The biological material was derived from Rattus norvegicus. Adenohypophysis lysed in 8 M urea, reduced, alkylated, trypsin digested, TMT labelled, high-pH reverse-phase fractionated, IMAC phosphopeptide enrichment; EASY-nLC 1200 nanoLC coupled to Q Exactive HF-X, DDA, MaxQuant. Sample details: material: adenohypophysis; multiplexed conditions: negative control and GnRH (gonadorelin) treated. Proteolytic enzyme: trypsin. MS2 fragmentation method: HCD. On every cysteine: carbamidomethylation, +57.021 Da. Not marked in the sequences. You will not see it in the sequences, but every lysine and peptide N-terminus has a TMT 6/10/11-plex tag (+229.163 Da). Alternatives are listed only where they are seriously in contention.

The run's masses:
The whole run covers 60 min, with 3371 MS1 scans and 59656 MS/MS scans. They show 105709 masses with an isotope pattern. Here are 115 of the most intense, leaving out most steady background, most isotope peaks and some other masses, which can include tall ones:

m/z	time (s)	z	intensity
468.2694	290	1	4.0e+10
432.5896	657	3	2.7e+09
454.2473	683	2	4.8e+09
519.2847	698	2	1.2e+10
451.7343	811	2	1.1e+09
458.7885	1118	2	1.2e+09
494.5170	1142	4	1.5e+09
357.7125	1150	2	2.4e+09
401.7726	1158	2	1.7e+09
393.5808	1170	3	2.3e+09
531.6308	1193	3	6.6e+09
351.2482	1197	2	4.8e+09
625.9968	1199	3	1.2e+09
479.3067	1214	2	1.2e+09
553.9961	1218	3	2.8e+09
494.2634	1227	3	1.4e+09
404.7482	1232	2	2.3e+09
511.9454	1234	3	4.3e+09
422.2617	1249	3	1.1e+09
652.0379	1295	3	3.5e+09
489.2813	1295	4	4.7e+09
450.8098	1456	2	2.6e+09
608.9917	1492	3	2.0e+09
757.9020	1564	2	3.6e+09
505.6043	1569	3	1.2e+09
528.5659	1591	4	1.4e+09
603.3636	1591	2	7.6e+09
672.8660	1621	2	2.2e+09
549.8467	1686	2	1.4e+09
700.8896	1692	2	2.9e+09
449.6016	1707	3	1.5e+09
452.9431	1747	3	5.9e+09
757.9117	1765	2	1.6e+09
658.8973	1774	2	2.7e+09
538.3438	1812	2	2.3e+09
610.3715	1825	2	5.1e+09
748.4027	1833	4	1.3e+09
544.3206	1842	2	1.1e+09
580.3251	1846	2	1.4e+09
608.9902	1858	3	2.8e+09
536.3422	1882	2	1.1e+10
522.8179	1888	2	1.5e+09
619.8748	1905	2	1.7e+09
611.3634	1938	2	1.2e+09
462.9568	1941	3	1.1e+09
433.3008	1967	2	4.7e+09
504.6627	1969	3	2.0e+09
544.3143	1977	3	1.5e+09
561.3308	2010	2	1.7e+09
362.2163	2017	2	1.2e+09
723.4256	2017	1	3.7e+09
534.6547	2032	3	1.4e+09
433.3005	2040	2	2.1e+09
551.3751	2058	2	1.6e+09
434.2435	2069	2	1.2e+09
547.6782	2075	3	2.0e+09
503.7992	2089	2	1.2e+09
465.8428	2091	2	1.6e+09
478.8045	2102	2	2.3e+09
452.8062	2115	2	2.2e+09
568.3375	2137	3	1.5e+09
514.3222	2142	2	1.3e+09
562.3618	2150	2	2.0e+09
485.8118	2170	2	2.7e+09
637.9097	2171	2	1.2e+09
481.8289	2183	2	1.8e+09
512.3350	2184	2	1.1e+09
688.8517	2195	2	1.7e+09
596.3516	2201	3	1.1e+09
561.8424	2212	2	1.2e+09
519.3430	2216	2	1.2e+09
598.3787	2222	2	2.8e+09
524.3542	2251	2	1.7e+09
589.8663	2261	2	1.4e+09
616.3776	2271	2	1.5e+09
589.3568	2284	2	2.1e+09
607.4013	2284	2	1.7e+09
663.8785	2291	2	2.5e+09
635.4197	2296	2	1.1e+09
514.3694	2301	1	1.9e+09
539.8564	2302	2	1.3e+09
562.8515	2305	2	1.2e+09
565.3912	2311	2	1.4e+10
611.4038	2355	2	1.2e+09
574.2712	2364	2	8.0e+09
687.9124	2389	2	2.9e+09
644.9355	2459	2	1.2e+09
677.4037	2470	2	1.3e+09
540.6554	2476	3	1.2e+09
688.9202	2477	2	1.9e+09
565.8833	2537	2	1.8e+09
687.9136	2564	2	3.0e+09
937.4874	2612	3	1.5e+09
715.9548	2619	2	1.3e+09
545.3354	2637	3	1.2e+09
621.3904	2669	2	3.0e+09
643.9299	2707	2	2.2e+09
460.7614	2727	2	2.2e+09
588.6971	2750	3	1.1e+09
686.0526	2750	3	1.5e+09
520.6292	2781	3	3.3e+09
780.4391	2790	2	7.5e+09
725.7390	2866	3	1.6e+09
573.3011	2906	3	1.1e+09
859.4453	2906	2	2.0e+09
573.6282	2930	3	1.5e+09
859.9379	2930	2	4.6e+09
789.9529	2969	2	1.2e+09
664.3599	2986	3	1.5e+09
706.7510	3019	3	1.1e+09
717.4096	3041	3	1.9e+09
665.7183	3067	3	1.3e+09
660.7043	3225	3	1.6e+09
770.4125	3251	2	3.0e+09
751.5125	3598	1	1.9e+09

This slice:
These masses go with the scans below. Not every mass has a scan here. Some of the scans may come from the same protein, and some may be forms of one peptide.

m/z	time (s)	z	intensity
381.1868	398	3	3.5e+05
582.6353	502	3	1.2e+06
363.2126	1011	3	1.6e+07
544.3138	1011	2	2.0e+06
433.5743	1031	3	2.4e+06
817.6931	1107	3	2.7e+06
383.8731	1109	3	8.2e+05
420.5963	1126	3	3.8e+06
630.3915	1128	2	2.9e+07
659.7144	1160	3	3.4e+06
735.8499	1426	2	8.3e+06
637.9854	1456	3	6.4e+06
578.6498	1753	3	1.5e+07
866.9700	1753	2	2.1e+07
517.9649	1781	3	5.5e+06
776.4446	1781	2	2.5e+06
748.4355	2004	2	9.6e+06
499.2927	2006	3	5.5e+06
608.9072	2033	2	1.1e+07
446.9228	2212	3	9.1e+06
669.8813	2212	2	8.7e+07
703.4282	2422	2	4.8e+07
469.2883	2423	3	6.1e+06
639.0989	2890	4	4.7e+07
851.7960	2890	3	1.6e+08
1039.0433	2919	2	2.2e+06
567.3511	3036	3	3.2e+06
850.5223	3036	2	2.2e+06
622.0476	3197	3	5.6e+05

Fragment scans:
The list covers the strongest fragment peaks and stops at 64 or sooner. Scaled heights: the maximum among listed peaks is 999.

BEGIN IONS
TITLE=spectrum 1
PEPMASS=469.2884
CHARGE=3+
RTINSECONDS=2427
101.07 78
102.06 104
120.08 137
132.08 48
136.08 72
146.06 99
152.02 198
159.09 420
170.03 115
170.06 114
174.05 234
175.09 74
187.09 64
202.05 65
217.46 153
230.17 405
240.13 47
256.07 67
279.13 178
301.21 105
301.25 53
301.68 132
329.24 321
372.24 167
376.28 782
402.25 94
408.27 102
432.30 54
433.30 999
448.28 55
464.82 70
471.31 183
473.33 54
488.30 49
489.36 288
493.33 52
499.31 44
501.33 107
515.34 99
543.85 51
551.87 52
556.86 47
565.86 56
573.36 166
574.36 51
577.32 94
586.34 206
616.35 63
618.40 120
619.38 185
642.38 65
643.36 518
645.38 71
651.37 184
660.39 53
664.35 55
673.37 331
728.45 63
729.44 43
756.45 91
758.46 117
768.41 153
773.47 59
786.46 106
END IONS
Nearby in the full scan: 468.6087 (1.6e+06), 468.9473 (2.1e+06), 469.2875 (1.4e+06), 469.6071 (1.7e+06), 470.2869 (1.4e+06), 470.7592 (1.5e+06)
Top hit: VPFSQEIK
Estimated confidence: 99%
Annotated peaks: 376.28 -> y1, 230.17 -> cleaved tag, 329.24 -> b1, 489.36 -> y2, 573.36 -> b3, 120.08 -> immonium F, 618.40 -> y3, 102.06 -> immonium E, 101.07 -> immonium Q, 728.45 -> y4-18, 301.25 -> a1, 660.39 -> b4, 729.44 -> y4-17

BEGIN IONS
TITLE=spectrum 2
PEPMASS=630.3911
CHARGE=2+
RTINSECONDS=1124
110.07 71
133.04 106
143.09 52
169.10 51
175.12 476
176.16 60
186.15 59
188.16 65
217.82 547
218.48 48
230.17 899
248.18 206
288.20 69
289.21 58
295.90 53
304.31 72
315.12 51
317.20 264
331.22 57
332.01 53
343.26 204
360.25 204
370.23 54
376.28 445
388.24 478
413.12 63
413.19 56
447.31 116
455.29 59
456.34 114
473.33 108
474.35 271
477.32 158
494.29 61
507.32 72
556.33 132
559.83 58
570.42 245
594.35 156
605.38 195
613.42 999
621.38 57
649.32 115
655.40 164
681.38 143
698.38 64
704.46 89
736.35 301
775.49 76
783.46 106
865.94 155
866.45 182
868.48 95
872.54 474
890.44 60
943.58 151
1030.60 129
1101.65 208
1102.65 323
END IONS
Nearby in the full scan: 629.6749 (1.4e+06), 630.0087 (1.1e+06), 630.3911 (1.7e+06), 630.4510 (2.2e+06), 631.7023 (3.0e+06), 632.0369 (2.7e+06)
Top hit: SAPAVQTK
Estimated confidence: 99%
Annotated peaks: 230.17 -> cleaved tag, 388.24 -> b2, 872.54 -> y6, 376.28 -> y1, 317.20 -> b1, 360.25 -> a2, 605.38 -> y3, 655.40 -> b5, 477.32 -> y2, 943.58 -> y7, 556.33 -> b4, 783.46 -> b6, 704.46 -> y4, 775.49 -> y5, 289.21 -> a1, 621.38 -> precursor-18(2+), 370.23 -> b2-18

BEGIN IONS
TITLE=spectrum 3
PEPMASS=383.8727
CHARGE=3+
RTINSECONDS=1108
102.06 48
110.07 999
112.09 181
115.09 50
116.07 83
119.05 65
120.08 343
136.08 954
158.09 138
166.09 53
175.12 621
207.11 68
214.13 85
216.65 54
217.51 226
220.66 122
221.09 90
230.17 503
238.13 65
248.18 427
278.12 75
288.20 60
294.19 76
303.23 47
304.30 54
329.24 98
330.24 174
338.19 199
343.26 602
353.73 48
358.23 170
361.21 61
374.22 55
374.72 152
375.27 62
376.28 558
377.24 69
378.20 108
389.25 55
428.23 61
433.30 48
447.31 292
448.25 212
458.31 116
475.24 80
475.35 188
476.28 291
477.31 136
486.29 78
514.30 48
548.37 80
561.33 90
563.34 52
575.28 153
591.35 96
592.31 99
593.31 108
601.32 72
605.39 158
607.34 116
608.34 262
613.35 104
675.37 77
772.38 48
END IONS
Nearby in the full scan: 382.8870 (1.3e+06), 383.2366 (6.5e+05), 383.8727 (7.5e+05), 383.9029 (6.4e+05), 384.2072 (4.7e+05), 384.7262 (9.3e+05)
Top hit: MSLNHYR
Estimated confidence: 99%
Annotated peaks: 110.07 -> immonium H, 136.08 -> immonium Y, 175.12 -> y1, 230.17 -> cleaved tag, 448.25 -> b2, 338.19 -> y2, 112.09 -> immonium R-17, 158.09 -> y1-17, 378.20 -> precursor-17(3+), 561.33 -> b3, 475.24 -> y3, 675.37 -> b4, 238.13 -> y3(2+), 361.21 -> b1, 772.38 -> y6-17

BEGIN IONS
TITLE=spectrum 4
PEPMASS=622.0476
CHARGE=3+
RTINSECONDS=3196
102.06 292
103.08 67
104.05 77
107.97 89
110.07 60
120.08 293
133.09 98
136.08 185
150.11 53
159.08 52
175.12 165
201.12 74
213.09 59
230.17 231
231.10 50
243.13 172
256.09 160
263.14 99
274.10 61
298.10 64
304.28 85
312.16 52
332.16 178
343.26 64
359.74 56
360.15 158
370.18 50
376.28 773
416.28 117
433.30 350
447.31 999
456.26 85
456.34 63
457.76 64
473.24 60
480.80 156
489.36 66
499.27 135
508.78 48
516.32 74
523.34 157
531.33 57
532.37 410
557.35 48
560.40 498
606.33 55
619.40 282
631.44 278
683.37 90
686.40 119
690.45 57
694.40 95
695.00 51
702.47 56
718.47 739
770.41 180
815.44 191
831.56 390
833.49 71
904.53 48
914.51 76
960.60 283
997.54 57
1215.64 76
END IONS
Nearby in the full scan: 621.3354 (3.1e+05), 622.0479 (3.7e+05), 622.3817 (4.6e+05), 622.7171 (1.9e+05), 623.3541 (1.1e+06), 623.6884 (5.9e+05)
Top hit: LLYVLEADSAIAK
Estimated confidence: 99%
Annotated peaks: 447.31 -> y2, 376.28 -> y1, 718.47 -> b4, 560.40 -> y3, 831.56 -> b5, 102.06 -> immonium E, 960.60 -> b6, 619.40 -> b3, 631.44 -> y4, 230.17 -> cleaved tag, 136.08 -> immonium Y, 243.13 -> int(LE), 256.09 -> int(ADS-18), 263.14 -> int(YV), 833.49 -> y6, 343.26 -> b1, 456.34 -> b2, 274.10 -> int(ADS), 359.74 -> y5(2+), 159.08 -> int(SA), 904.53 -> y7, 508.78 -> y8-17(2+)

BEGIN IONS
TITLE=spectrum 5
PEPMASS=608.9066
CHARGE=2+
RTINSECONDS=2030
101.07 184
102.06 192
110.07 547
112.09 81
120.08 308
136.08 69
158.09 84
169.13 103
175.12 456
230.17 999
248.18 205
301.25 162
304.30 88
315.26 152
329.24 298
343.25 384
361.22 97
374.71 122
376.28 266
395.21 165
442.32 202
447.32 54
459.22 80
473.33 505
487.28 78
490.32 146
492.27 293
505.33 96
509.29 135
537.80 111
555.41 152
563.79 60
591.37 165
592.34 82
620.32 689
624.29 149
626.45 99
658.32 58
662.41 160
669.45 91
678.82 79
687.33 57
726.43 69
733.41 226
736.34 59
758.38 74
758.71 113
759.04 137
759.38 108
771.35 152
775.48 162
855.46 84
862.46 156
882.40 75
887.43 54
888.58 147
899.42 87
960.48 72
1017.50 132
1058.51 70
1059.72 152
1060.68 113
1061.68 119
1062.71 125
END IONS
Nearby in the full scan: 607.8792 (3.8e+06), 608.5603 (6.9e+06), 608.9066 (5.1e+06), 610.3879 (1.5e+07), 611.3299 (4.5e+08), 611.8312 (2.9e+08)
Top hit: VILAGGTK
Estimated confidence: 99%
Annotated peaks: 230.17 -> cleaved tag, 329.24 -> b1, 376.28 -> y1, 442.32 -> b2, 591.37 -> y4, 775.48 -> y6, 301.25 -> a1, 662.41 -> y5, 555.41 -> b3, 888.58 -> y7, 626.45 -> b4

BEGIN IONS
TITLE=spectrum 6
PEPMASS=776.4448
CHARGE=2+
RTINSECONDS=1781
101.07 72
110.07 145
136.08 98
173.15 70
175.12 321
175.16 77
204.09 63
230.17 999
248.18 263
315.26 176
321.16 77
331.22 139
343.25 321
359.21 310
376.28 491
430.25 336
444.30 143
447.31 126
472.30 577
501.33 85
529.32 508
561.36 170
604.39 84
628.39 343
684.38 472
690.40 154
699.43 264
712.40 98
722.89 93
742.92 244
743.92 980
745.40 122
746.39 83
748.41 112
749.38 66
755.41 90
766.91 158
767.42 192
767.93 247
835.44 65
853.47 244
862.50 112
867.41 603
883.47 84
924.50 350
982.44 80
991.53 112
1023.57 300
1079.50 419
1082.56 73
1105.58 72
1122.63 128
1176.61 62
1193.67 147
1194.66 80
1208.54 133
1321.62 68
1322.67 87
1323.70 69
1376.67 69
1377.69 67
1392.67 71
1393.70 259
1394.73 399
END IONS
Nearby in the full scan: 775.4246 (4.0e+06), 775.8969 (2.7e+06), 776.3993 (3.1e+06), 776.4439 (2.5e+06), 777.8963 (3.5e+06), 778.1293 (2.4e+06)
Top hit: EAVVAYENAK
Estimated confidence: 99%
Annotated peaks: 230.17 -> cleaved tag, 529.32 -> b3, 376.28 -> y1, 924.50 -> y6, 628.39 -> b4, 430.25 -> b2, 359.21 -> b1, 1023.57 -> y7, 699.43 -> b5, 767.93 -> precursor-17(2+), 853.47 -> y5, 561.36 -> y3, 690.40 -> y4, 1193.67 -> y9, 331.22 -> a1, 1122.63 -> y8, 447.31 -> y2, 991.53 -> b7, 862.50 -> b6, 136.08 -> immonium Y, 501.33 -> a3, 1105.58 -> b8, 1176.61 -> b9

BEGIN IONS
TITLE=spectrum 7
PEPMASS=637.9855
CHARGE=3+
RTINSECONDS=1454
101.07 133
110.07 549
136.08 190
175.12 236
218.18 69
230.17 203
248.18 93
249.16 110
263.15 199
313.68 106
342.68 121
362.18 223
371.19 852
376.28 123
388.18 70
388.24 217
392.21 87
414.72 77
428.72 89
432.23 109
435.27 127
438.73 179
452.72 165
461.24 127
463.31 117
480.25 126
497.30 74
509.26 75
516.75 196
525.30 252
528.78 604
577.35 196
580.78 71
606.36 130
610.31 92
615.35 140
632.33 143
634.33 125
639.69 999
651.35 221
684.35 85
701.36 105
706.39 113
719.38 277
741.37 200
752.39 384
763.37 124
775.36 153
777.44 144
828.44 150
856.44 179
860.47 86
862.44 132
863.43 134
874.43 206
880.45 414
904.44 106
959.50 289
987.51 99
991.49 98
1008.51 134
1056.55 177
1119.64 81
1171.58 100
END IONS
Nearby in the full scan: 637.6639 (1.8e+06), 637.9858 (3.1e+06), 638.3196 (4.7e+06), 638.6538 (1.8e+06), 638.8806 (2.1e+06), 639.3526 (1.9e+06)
Top hit: SAHTDYQQTSEFIR
Estimated confidence: 99%
Annotated peaks: 371.19 -> b5(2+), 110.07 -> immonium H, 880.45 -> y7, 752.39 -> y6, 525.30 -> b3, 175.12 -> y1, 362.18 -> b5-18(2+), 651.35 -> y5, 388.24 -> b2, 230.17 -> cleaved tag, 741.37 -> b5, 263.15 -> b3(2+), 516.75 -> b7(2+), 136.08 -> immonium Y, 452.72 -> b6(2+), 863.43 -> y7-17, 1008.51 -> y8, 101.07 -> immonium Q, 862.44 -> y7-18, 435.27 -> y3, 313.68 -> b4(2+), 904.44 -> b6, 1171.58 -> y9, 991.49 -> y8-17, 497.30 -> a3, 580.78 -> b8(2+)

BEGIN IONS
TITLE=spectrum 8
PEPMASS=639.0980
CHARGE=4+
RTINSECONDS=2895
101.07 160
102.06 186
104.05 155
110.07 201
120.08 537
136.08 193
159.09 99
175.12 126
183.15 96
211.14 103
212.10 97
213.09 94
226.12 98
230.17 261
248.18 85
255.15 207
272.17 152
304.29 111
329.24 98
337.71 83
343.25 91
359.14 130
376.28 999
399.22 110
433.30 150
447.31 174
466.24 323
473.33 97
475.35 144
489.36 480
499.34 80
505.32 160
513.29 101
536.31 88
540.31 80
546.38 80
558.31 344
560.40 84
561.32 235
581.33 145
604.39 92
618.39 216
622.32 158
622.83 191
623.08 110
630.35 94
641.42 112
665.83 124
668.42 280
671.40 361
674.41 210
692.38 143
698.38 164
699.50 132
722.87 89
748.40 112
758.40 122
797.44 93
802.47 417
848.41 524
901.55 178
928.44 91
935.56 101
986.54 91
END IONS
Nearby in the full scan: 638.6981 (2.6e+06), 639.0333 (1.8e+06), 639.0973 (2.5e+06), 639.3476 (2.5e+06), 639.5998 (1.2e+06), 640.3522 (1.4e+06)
Top hit: NVDLLSDMVQEHDEPILK
Estimated confidence: 90%
Annotated peaks: 376.28 -> y1, 489.36 -> y2, 671.40 -> b4, 558.31 -> b3, 230.17 -> cleaved tag, 110.07 -> immonium H, 102.06 -> immonium E, 101.07 -> immonium Q, 104.05 -> immonium M, 699.50 -> y4, 986.54 -> b7

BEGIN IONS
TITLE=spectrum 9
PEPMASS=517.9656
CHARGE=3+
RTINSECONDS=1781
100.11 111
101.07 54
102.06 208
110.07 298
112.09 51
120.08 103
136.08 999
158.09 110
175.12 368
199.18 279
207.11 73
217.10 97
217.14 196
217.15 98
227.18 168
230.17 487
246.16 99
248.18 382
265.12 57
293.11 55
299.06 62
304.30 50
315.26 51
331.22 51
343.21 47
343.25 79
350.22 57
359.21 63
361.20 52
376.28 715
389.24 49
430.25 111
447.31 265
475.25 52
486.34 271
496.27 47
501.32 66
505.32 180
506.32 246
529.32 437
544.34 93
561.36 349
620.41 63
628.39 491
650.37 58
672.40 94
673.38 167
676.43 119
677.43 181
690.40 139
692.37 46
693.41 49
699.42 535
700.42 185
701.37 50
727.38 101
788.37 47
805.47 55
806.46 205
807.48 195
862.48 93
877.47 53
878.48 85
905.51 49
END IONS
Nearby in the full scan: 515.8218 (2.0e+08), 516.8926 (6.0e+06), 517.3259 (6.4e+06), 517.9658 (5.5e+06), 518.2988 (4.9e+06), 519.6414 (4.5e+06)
The same neutral mass as scan 6, in a different charge state and at about the same time. The peaks in common include that scan's b3, b4, b5, b6, y1, y2, y3 and y4.
Top hit: EAVVAYENAK
Estimated confidence: 99%
Annotated peaks: 136.08 -> immonium Y, 376.28 -> y1, 699.42 -> b5, 628.39 -> b4, 230.17 -> cleaved tag, 529.32 -> b3, 561.36 -> y3, 447.31 -> y2, 102.06 -> immonium E, 673.38 -> y4-17, 690.40 -> y4, 430.25 -> b2, 672.40 -> y4-18, 544.34 -> y3-17, 862.48 -> b6, 501.32 -> a3, 359.21 -> b1, 265.12 -> int(YE-28), 293.11 -> int(YE), 331.22 -> a1

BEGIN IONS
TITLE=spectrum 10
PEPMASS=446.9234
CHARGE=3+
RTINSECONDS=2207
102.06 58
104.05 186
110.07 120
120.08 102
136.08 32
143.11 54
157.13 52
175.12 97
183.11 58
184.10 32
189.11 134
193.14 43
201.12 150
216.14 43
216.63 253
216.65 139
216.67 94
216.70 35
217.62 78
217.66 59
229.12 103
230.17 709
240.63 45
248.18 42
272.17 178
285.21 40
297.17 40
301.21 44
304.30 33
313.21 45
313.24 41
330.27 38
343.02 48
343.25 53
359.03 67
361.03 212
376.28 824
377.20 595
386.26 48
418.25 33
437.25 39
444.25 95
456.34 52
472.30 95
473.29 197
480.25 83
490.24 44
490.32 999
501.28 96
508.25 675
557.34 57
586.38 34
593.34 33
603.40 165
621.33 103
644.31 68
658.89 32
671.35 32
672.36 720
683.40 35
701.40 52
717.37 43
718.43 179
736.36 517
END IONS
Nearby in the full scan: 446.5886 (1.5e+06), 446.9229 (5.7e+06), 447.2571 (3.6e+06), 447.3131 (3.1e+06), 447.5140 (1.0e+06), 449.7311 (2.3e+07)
Top hit: M(ox)MLDLNK
Estimated confidence: 99%
Annotated peaks: 490.32 -> y2, 376.28 -> y1, 672.36 -> b4-64, 230.17 -> cleaved tag, 508.25 -> b2, 377.20 -> b1, 736.36 -> b4, 473.29 -> y2-17, 104.05 -> immonium M, 718.43 -> y4, 603.40 -> y3, 201.12 -> int(LD-28), 621.33 -> b3, 229.12 -> int(LD), 444.25 -> b2-64, 480.25 -> a2, 557.34 -> b3-64, 701.40 -> y4-17, 490.24 -> b2-18, 586.38 -> y3-17, 593.34 -> a3

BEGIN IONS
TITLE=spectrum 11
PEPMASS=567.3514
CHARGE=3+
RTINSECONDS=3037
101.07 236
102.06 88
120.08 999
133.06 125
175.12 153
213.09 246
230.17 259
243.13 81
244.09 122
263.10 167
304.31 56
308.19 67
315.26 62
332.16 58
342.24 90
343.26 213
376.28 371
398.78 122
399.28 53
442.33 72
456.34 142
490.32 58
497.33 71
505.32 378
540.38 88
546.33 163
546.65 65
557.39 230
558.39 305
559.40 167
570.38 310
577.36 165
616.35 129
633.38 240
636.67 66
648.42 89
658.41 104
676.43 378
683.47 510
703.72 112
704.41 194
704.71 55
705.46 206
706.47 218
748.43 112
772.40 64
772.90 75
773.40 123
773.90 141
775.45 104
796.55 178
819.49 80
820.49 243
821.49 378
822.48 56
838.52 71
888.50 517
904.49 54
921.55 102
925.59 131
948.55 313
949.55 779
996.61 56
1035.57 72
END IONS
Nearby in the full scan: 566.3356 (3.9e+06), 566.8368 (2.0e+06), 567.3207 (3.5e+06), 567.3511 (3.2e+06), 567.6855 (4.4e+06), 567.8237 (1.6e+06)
Top hit: LVQLLEAAQEK
Estimated confidence: 99%
Annotated peaks: 683.47 -> b4, 505.32 -> y2, 376.28 -> y1, 570.38 -> b3, 230.17 -> cleaved tag, 633.38 -> y3, 101.07 -> immonium Q, 343.26 -> b1, 704.41 -> y4, 796.55 -> b5, 925.59 -> b6, 616.35 -> y3-17, 775.45 -> y5, 102.06 -> immonium E, 442.33 -> b2, 308.19 -> y3-18(2+), 315.26 -> a1, 904.49 -> y6

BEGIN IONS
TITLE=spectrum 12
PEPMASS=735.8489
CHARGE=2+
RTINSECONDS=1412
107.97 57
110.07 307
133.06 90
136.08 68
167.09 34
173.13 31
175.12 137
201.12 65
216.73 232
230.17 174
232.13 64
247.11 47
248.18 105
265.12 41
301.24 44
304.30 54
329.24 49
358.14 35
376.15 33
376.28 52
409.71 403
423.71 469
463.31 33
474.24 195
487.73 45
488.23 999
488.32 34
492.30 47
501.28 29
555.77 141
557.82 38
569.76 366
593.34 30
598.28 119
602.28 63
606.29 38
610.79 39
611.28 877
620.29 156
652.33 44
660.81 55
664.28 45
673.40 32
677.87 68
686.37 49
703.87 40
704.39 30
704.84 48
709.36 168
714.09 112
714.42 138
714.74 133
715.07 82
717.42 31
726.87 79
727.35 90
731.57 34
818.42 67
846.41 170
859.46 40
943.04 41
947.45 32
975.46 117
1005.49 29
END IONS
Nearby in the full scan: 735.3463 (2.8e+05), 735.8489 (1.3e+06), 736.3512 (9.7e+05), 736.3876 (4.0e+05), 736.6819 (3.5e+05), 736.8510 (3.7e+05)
Top hit: VYCGHEYTVN
Estimated confidence: 99%
Annotated peaks: 488.23 -> b6(2+), 611.28 -> b8-18(2+), 423.71 -> b5(2+), 569.76 -> b7(2+), 110.07 -> immonium H, 230.17 -> cleaved tag, 846.41 -> b5, 709.36 -> b4, 620.29 -> b8(2+), 975.46 -> b6, 133.06 -> y1, 136.08 -> immonium Y, 818.42 -> a5, 201.12 -> int(TV), 232.13 -> y2, 660.81 -> b9-18(2+), 329.24 -> b1, 247.11 -> int(YT-18), 492.30 -> b2, 301.24 -> a1, 265.12 -> int(YT), 173.13 -> int(TV-28)

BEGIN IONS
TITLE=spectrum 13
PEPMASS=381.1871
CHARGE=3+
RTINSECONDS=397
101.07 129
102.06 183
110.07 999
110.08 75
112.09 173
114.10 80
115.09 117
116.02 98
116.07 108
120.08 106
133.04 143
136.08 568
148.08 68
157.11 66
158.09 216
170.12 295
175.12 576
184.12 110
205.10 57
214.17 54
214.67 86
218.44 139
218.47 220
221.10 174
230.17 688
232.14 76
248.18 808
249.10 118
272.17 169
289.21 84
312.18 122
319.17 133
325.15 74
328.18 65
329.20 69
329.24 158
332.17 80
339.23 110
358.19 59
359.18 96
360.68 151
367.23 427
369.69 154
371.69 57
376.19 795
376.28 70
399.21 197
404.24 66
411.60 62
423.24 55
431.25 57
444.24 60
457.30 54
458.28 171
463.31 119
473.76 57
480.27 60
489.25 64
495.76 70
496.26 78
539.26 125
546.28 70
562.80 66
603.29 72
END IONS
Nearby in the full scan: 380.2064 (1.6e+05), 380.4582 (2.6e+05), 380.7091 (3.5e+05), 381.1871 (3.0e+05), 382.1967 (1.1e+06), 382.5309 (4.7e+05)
Top hit: GGSDGYGSGR
Estimated confidence: 99%
Annotated peaks: 376.19 -> y4, 230.17 -> cleaved tag, 175.12 -> y1, 136.08 -> immonium Y, 158.09 -> y1-17, 112.09 -> immonium R-17, 319.17 -> y3, 539.26 -> y5, 232.14 -> y2, 603.29 -> b5, 546.28 -> b4, 157.11 -> y1-18, 358.19 -> y4-18, 431.25 -> b3

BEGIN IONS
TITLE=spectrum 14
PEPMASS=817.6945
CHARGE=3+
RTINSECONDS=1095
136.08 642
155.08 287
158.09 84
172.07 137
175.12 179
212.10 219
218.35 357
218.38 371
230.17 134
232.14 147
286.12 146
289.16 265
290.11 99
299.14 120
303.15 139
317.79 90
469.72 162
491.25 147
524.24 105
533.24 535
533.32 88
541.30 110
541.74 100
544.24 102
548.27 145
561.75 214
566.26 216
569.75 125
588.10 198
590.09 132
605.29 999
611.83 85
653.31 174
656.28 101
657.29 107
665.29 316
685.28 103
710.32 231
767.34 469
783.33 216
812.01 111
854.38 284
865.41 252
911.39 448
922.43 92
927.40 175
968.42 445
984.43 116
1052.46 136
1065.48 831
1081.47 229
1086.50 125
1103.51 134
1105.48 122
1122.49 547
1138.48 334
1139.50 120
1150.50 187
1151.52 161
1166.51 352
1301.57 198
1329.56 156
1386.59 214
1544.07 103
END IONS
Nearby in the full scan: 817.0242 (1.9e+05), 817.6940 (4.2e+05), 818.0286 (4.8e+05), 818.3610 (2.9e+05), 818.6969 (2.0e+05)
Top hit: unknown

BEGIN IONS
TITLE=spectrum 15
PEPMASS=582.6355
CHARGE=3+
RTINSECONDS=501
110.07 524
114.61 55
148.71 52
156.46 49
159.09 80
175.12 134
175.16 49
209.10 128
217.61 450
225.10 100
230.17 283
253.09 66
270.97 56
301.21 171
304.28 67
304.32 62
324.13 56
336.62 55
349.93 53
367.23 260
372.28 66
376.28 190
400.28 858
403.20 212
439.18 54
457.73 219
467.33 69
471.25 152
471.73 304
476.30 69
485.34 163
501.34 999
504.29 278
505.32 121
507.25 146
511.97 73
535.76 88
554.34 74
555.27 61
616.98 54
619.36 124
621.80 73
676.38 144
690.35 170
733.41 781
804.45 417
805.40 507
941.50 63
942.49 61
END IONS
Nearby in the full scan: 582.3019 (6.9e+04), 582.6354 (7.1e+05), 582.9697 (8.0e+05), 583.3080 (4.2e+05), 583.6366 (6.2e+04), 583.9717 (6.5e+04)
Top hit: HHWDHAGGNEK
Estimated confidence: 99%
Annotated peaks: 733.41 -> y5, 110.07 -> immonium H, 805.40 -> b4, 804.45 -> y6, 471.73 -> b5(2+), 230.17 -> cleaved tag, 504.29 -> b2, 367.23 -> b1, 403.20 -> b4(2+), 376.28 -> y1, 471.25 -> y7(2+), 507.25 -> b6(2+), 676.38 -> y4, 209.10 -> int(HA), 619.36 -> y3, 505.32 -> y2, 225.10 -> int(DH-28), 535.76 -> b7(2+), 159.09 -> immonium W, 621.80 -> y9(2+), 476.30 -> a2, 253.09 -> int(DH), 941.50 -> y7, 324.13 -> int(DHA)

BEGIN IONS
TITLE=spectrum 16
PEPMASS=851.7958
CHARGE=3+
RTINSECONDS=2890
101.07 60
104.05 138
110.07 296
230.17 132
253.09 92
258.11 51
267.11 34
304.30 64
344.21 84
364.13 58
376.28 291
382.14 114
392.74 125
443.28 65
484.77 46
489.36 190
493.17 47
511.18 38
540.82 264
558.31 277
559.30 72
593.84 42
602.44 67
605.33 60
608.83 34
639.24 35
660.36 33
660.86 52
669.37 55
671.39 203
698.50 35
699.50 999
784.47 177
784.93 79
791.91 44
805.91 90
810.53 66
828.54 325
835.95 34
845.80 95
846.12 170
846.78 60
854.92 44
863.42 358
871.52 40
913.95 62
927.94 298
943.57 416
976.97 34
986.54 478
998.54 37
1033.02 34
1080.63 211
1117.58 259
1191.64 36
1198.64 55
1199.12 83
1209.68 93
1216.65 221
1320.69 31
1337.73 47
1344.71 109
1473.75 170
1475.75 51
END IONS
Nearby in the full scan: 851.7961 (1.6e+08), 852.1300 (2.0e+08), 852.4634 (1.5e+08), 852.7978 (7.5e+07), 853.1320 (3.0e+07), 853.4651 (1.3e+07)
Same neutral mass as scan 8, at another charge and at about the same time. Recurring here: that scan's b3, b4, b7, y1, y2 and y4.
Top hit: NVDLLSDMVQEHDEPILK
Estimated confidence: 99%
Annotated peaks: 699.50 -> y4, 986.54 -> b7, 943.57 -> y6, 863.42 -> b13(2+), 828.54 -> y5, 927.94 -> b14(2+), 110.07 -> immonium H, 376.28 -> y1, 558.31 -> b3, 540.82 -> y7(2+), 1117.58 -> b8, 1216.65 -> b9, 1080.63 -> y7, 671.39 -> b4, 489.36 -> y2, 784.47 -> b5, 846.12 -> precursor-17(3+), 1473.75 -> b11, 104.05 -> immonium M, 230.17 -> cleaved tag, 382.14 -> int(EHD), 1344.71 -> b10, 845.80 -> precursor-18(3+), 1209.68 -> y8, 253.09 -> int(HD), 805.91 -> b12(2+), 344.21 -> b1, 602.44 -> y3, 810.53 -> y5-18, 443.28 -> b2, 101.07 -> immonium Q, 605.33 -> y8(2+), 364.13 -> int(EHD-18), 1198.64 -> b9-18, 669.37 -> y9(2+), 660.86 -> y9-17(2+), 258.11 -> int(QE), 1337.73 -> y9, 854.92 -> b13-17(2+), 871.52 -> b6, 511.18 -> int(EHDE), 998.54 -> y15(2+), 267.11 -> int(EH), 1033.02 -> b16(2+), 660.36 -> y9-18(2+), 1320.69 -> y9-17

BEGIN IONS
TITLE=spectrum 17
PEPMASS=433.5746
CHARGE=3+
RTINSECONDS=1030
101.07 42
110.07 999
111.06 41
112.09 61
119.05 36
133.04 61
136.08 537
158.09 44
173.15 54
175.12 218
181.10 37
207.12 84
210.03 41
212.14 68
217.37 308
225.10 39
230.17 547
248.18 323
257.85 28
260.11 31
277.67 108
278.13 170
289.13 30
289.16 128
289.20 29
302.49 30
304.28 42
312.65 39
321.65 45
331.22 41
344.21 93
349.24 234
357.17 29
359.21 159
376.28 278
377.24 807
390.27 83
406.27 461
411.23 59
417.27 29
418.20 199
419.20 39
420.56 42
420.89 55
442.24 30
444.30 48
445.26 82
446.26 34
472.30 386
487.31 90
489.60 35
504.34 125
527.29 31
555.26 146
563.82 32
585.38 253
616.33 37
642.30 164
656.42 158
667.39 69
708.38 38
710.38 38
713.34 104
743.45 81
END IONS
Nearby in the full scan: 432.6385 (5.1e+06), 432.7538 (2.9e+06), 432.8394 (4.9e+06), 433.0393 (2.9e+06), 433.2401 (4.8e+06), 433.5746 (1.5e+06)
Top hit: ELLASHENR as its M+1 isotope
Estimated confidence: 99%
Annotated peaks: 110.07 -> immonium H, 230.17 -> cleaved tag, 472.30 -> b2, 585.38 -> b3, 175.12 -> y1, 418.20 -> y3, 278.13 -> y4(2+), 642.30 -> y5, 359.21 -> b1, 656.42 -> b4, 555.26 -> y4, 289.16 -> y2, 713.34 -> y6, 743.45 -> b5, 112.09 -> immonium R-17, 444.30 -> a2, 321.65 -> y5(2+), 158.09 -> y1-17, 331.22 -> a1, 312.65 -> y5-18(2+), 357.17 -> y6(2+)

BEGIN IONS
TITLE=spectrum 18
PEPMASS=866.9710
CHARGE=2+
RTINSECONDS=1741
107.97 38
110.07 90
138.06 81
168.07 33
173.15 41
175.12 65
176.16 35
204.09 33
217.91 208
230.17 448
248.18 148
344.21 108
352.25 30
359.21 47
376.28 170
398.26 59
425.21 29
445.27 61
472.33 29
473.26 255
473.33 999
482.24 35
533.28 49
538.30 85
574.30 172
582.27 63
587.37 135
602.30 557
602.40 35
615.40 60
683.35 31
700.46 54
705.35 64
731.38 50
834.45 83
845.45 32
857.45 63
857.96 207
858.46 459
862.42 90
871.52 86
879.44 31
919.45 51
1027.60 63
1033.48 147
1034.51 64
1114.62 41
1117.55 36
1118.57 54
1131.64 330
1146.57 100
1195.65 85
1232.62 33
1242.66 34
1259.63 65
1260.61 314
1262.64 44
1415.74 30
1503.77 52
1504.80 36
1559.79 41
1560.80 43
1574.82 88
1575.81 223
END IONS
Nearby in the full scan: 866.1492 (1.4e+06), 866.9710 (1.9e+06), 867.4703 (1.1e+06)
Top hit: NEEPYGNLNPK
Estimated confidence: 99%
Annotated peaks: 473.33 -> y2, 602.30 -> b3, 858.46 -> precursor-17(2+), 230.17 -> cleaved tag, 1131.64 -> y8, 1260.61 -> b9, 473.26 -> b2, 857.96 -> precursor-18(2+), 574.30 -> a3, 376.28 -> y1, 1033.48 -> b7, 587.37 -> y3, 344.21 -> b1, 1146.57 -> b8, 862.42 -> b5, 871.52 -> y6, 445.27 -> a2, 700.46 -> y4, 1118.57 -> a8, 919.45 -> b6, 1114.62 -> y8-17, 1242.66 -> y9-18, 1232.62 -> a9

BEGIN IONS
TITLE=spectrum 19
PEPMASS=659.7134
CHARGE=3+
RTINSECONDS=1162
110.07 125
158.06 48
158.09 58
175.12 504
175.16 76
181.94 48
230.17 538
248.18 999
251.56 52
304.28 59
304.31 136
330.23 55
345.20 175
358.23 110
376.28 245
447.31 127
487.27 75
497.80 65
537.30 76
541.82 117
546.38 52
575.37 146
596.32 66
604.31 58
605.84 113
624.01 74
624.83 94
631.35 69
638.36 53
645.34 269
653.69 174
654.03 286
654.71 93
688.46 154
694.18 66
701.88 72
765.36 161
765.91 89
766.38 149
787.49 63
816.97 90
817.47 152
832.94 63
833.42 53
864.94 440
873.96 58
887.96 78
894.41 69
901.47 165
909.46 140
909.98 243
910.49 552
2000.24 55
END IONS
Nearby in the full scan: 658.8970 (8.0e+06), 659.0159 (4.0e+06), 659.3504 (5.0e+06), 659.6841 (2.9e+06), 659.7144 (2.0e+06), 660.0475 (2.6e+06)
Top hit: DKEQNSELQAK
Estimated confidence: 99%
Annotated peaks: 230.17 -> cleaved tag, 654.03 -> precursor-17(3+), 645.34 -> b7(2+), 376.28 -> y1, 345.20 -> b1, 688.46 -> y4, 817.47 -> y10(2+) iso1, 575.37 -> y3, 447.31 -> y2, 816.97 -> y10(2+), 765.91 -> b9(2+), 537.30 -> b5(2+), 701.88 -> b8(2+)

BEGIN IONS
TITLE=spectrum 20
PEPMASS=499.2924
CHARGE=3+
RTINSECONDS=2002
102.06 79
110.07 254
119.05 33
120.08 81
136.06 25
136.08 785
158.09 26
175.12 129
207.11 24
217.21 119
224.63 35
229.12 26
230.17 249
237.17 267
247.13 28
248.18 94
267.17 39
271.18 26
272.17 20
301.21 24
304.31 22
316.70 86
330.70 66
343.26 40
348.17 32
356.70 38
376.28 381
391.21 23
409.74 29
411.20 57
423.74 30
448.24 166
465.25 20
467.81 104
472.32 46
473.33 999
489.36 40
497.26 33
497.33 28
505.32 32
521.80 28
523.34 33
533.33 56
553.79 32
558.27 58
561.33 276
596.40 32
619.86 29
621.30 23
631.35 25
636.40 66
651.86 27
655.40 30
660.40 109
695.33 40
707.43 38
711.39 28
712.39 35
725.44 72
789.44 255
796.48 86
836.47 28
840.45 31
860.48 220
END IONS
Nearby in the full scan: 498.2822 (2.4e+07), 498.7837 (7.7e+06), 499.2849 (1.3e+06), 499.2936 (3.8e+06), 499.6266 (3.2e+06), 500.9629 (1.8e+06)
Top hit: AM(ox)IVEAYPK
Estimated confidence: 99%
Annotated peaks: 473.33 -> y2, 136.08 -> immonium Y, 376.28 -> y1, 561.33 -> b3, 237.17 -> y2(2+), 789.44 -> b5, 230.17 -> cleaved tag, 860.48 -> b6, 448.24 -> b2, 660.40 -> b4, 796.48 -> b6-64, 102.06 -> immonium E, 725.44 -> b5-64, 636.40 -> y3, 533.33 -> a3, 707.43 -> y4, 596.40 -> b4-64, 497.33 -> b3-64, 836.47 -> y5, 229.12 -> int(VE), 301.21 -> b1

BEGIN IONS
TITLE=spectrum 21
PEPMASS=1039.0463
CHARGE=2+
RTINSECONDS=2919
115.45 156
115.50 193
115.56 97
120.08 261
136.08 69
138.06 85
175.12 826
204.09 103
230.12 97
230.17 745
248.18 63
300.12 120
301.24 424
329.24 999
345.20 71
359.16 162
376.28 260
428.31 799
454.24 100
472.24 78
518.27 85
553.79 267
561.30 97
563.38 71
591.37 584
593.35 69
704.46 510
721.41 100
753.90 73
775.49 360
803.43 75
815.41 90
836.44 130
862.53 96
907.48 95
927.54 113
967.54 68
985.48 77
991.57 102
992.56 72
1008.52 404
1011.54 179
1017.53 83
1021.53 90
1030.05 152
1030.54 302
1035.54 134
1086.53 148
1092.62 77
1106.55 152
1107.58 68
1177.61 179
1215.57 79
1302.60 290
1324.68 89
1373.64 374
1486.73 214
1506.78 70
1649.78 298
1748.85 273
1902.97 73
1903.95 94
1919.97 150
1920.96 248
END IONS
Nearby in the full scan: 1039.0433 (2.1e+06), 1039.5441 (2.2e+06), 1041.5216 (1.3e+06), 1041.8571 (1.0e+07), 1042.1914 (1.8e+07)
Top hit: VVYLASETFNYSAIDR
Estimated confidence: 99%
Annotated peaks: 329.24 -> b1, 175.12 -> y1, 428.31 -> b2, 230.17 -> cleaved tag, 591.37 -> b3, 704.46 -> b4, 301.24 -> a1, 1373.64 -> y12, 775.49 -> b5, 1030.54 -> precursor-17(2+), 1649.78 -> y14, 1302.60 -> y11, 1748.85 -> y15, 120.08 -> immonium F, 1486.73 -> y13, 1086.53 -> y9, 991.57 -> b7, 561.30 -> y5, 862.53 -> b6, 1215.57 -> y10, 1092.62 -> b8, 985.48 -> y8, 1902.97 -> b15, 563.38 -> a3, 136.08 -> immonium Y

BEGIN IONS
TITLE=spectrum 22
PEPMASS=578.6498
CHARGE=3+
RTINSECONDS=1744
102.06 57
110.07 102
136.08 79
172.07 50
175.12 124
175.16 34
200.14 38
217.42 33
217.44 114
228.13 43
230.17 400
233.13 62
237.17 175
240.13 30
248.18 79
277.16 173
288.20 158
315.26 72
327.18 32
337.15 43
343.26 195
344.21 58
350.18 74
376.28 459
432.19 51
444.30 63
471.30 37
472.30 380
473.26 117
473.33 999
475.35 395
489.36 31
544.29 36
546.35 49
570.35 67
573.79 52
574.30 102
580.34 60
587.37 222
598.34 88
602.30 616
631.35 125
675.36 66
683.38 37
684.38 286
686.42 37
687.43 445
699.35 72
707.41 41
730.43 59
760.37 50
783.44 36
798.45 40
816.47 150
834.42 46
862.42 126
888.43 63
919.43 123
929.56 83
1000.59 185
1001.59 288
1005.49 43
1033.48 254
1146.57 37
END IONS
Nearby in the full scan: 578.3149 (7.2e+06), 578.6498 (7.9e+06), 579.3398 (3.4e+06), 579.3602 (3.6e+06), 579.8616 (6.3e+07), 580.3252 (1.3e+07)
Top hit: NEEPYGNLNPK as its M+1 isotope
Estimated confidence: 99%
Annotated peaks: 473.33 -> y2, 602.30 -> b3, 376.28 -> y1, 230.17 -> cleaved tag, 1033.48 -> b7, 587.37 -> y3, 237.17 -> y2(2+), 862.42 -> b5, 919.43 -> b6, 473.26 -> b2, 574.30 -> a3, 136.08 -> immonium Y, 699.35 -> b4, 344.21 -> b1, 102.06 -> immonium E, 432.19 -> int(PYGN), 172.07 -> int(GN), 834.42 -> a5, 228.13 -> int(NL), 1005.49 -> a7, 200.14 -> int(NL-28), 1146.57 -> b8

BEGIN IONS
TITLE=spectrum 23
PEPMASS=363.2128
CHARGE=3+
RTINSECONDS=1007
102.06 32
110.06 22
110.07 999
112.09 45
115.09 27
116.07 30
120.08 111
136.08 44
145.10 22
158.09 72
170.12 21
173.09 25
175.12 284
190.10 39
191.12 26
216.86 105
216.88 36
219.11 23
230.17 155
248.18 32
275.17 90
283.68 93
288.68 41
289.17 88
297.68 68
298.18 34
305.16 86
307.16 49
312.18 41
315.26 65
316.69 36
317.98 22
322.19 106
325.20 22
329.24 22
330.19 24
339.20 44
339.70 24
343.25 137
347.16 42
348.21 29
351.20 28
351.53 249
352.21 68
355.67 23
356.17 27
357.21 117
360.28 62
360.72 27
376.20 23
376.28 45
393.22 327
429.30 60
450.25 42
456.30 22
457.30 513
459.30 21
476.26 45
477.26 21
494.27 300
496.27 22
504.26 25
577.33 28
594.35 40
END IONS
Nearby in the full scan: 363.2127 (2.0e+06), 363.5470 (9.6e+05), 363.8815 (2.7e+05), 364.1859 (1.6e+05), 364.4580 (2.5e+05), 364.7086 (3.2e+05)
Top hit: INHTAFR
Estimated confidence: 99%
Annotated peaks: 110.07 -> immonium H, 457.30 -> b2, 393.22 -> y3, 494.27 -> y4, 175.12 -> y1, 230.17 -> cleaved tag, 343.25 -> b1, 357.21 -> precursor-18(3+), 120.08 -> immonium F, 322.19 -> y2, 289.17 -> b3-17(2+), 305.16 -> y2-17, 158.09 -> y1-17, 297.68 -> b3(2+), 315.26 -> a1, 429.30 -> a2, 307.16 -> y5-18(2+), 112.09 -> immonium R-17, 476.26 -> y4-18, 339.20 -> b4-18(2+), 288.68 -> b3-18(2+), 594.35 -> b3, 348.21 -> b4(2+), 577.33 -> b3-17, 191.12 -> int(AF-28), 173.09 -> int(TA), 219.11 -> int(AF), 376.20 -> y3-17, 145.10 -> int(TA-28)

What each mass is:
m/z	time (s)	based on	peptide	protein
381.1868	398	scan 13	GGSDGYGSGR	Hnrnpa2b1
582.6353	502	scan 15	HHWDHAGGNEK	Hagh
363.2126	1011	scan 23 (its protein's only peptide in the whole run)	INHTAFR	Clcn7 (rests on one peptide)
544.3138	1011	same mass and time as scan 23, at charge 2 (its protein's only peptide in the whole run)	INHTAFR	Clcn7 (rests on one peptide)
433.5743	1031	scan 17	ELLASHENR as its M+1 isotope	Ppl
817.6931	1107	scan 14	unknown	-
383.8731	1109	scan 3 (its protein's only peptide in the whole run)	MSLNHYR	Ifgga2l2 (rests on one peptide)
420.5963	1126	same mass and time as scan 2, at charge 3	SAPAVQTK	Hadhb
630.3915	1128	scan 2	SAPAVQTK	Hadhb
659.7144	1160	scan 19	DKEQNSELQAK	Ppl
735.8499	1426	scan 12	VYCGHEYTVN	a variant or close relative of Hagh
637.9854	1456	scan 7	SAHTDYQQTSEFIR	Cpsf3
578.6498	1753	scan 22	NEEPYGNLNPK as its M+1 isotope	Pi4k2a
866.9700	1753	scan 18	NEEPYGNLNPK	Pi4k2a
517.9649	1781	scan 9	EAVVAYENAK	Wdr19
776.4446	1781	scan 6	EAVVAYENAK	Wdr19
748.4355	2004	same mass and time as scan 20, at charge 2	AM(ox)IVEAYPK	Hadhb
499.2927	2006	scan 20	AM(ox)IVEAYPK	Hadhb
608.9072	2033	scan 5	VILAGGTK	Wdr19
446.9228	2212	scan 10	M(ox)MLDLNK	Hadhb
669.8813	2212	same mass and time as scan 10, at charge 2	M(ox)MLDLNK	Hadhb
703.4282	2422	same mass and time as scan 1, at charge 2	VPFSQEIK	Pi4k2a
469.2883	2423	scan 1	VPFSQEIK	Pi4k2a
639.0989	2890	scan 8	NVDLLSDMVQEHDEPILK	a variant or close relative of Nap1l1
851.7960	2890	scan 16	NVDLLSDMVQEHDEPILK	a variant or close relative of Nap1l1
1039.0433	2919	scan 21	VVYLASETFNYSAIDR	Pi4k2a
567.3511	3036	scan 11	LVQLLEAAQEK	Ppl
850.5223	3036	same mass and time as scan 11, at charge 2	LVQLLEAAQEK	Ppl
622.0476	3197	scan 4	LLYVLEADSAIAK	Ppl

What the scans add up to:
- Scans 1, 18, 21 and 22: 3 peptides of Phosphatidylinositol 4-kinase type 2-alpha (Pi4k2a, Q99M64). These scans cover residues 154-164, 212-227 and 373-380 of its 478 residues.
- Scans 2, 10 and 20: 3 peptides of Trifunctional enzyme subunit beta, mitochondrial (Hadhb, Q60587). These scans cover residues 35-42, 183-189 and 467-475 of its 475 residues.
- Scans 4, 11, 17 and 19: 4 peptides of Periplakin (Ppl, A6K4P2). These scans cover residues 81-93, 185-195, 598-608 and 624-632 of its 1754 residues.
- Scans 5, 6 and 9: 2 peptides of WD repeat-containing protein 19 (Wdr19, F1LV01). These scans cover residues 596-603 and 913-922 of its 1341 residues.
- Scans 12 and 15: 2 peptides of Hydroxyacylglutathione hydrolase, mitochondrial (Hagh, O35952) or of its close relatives.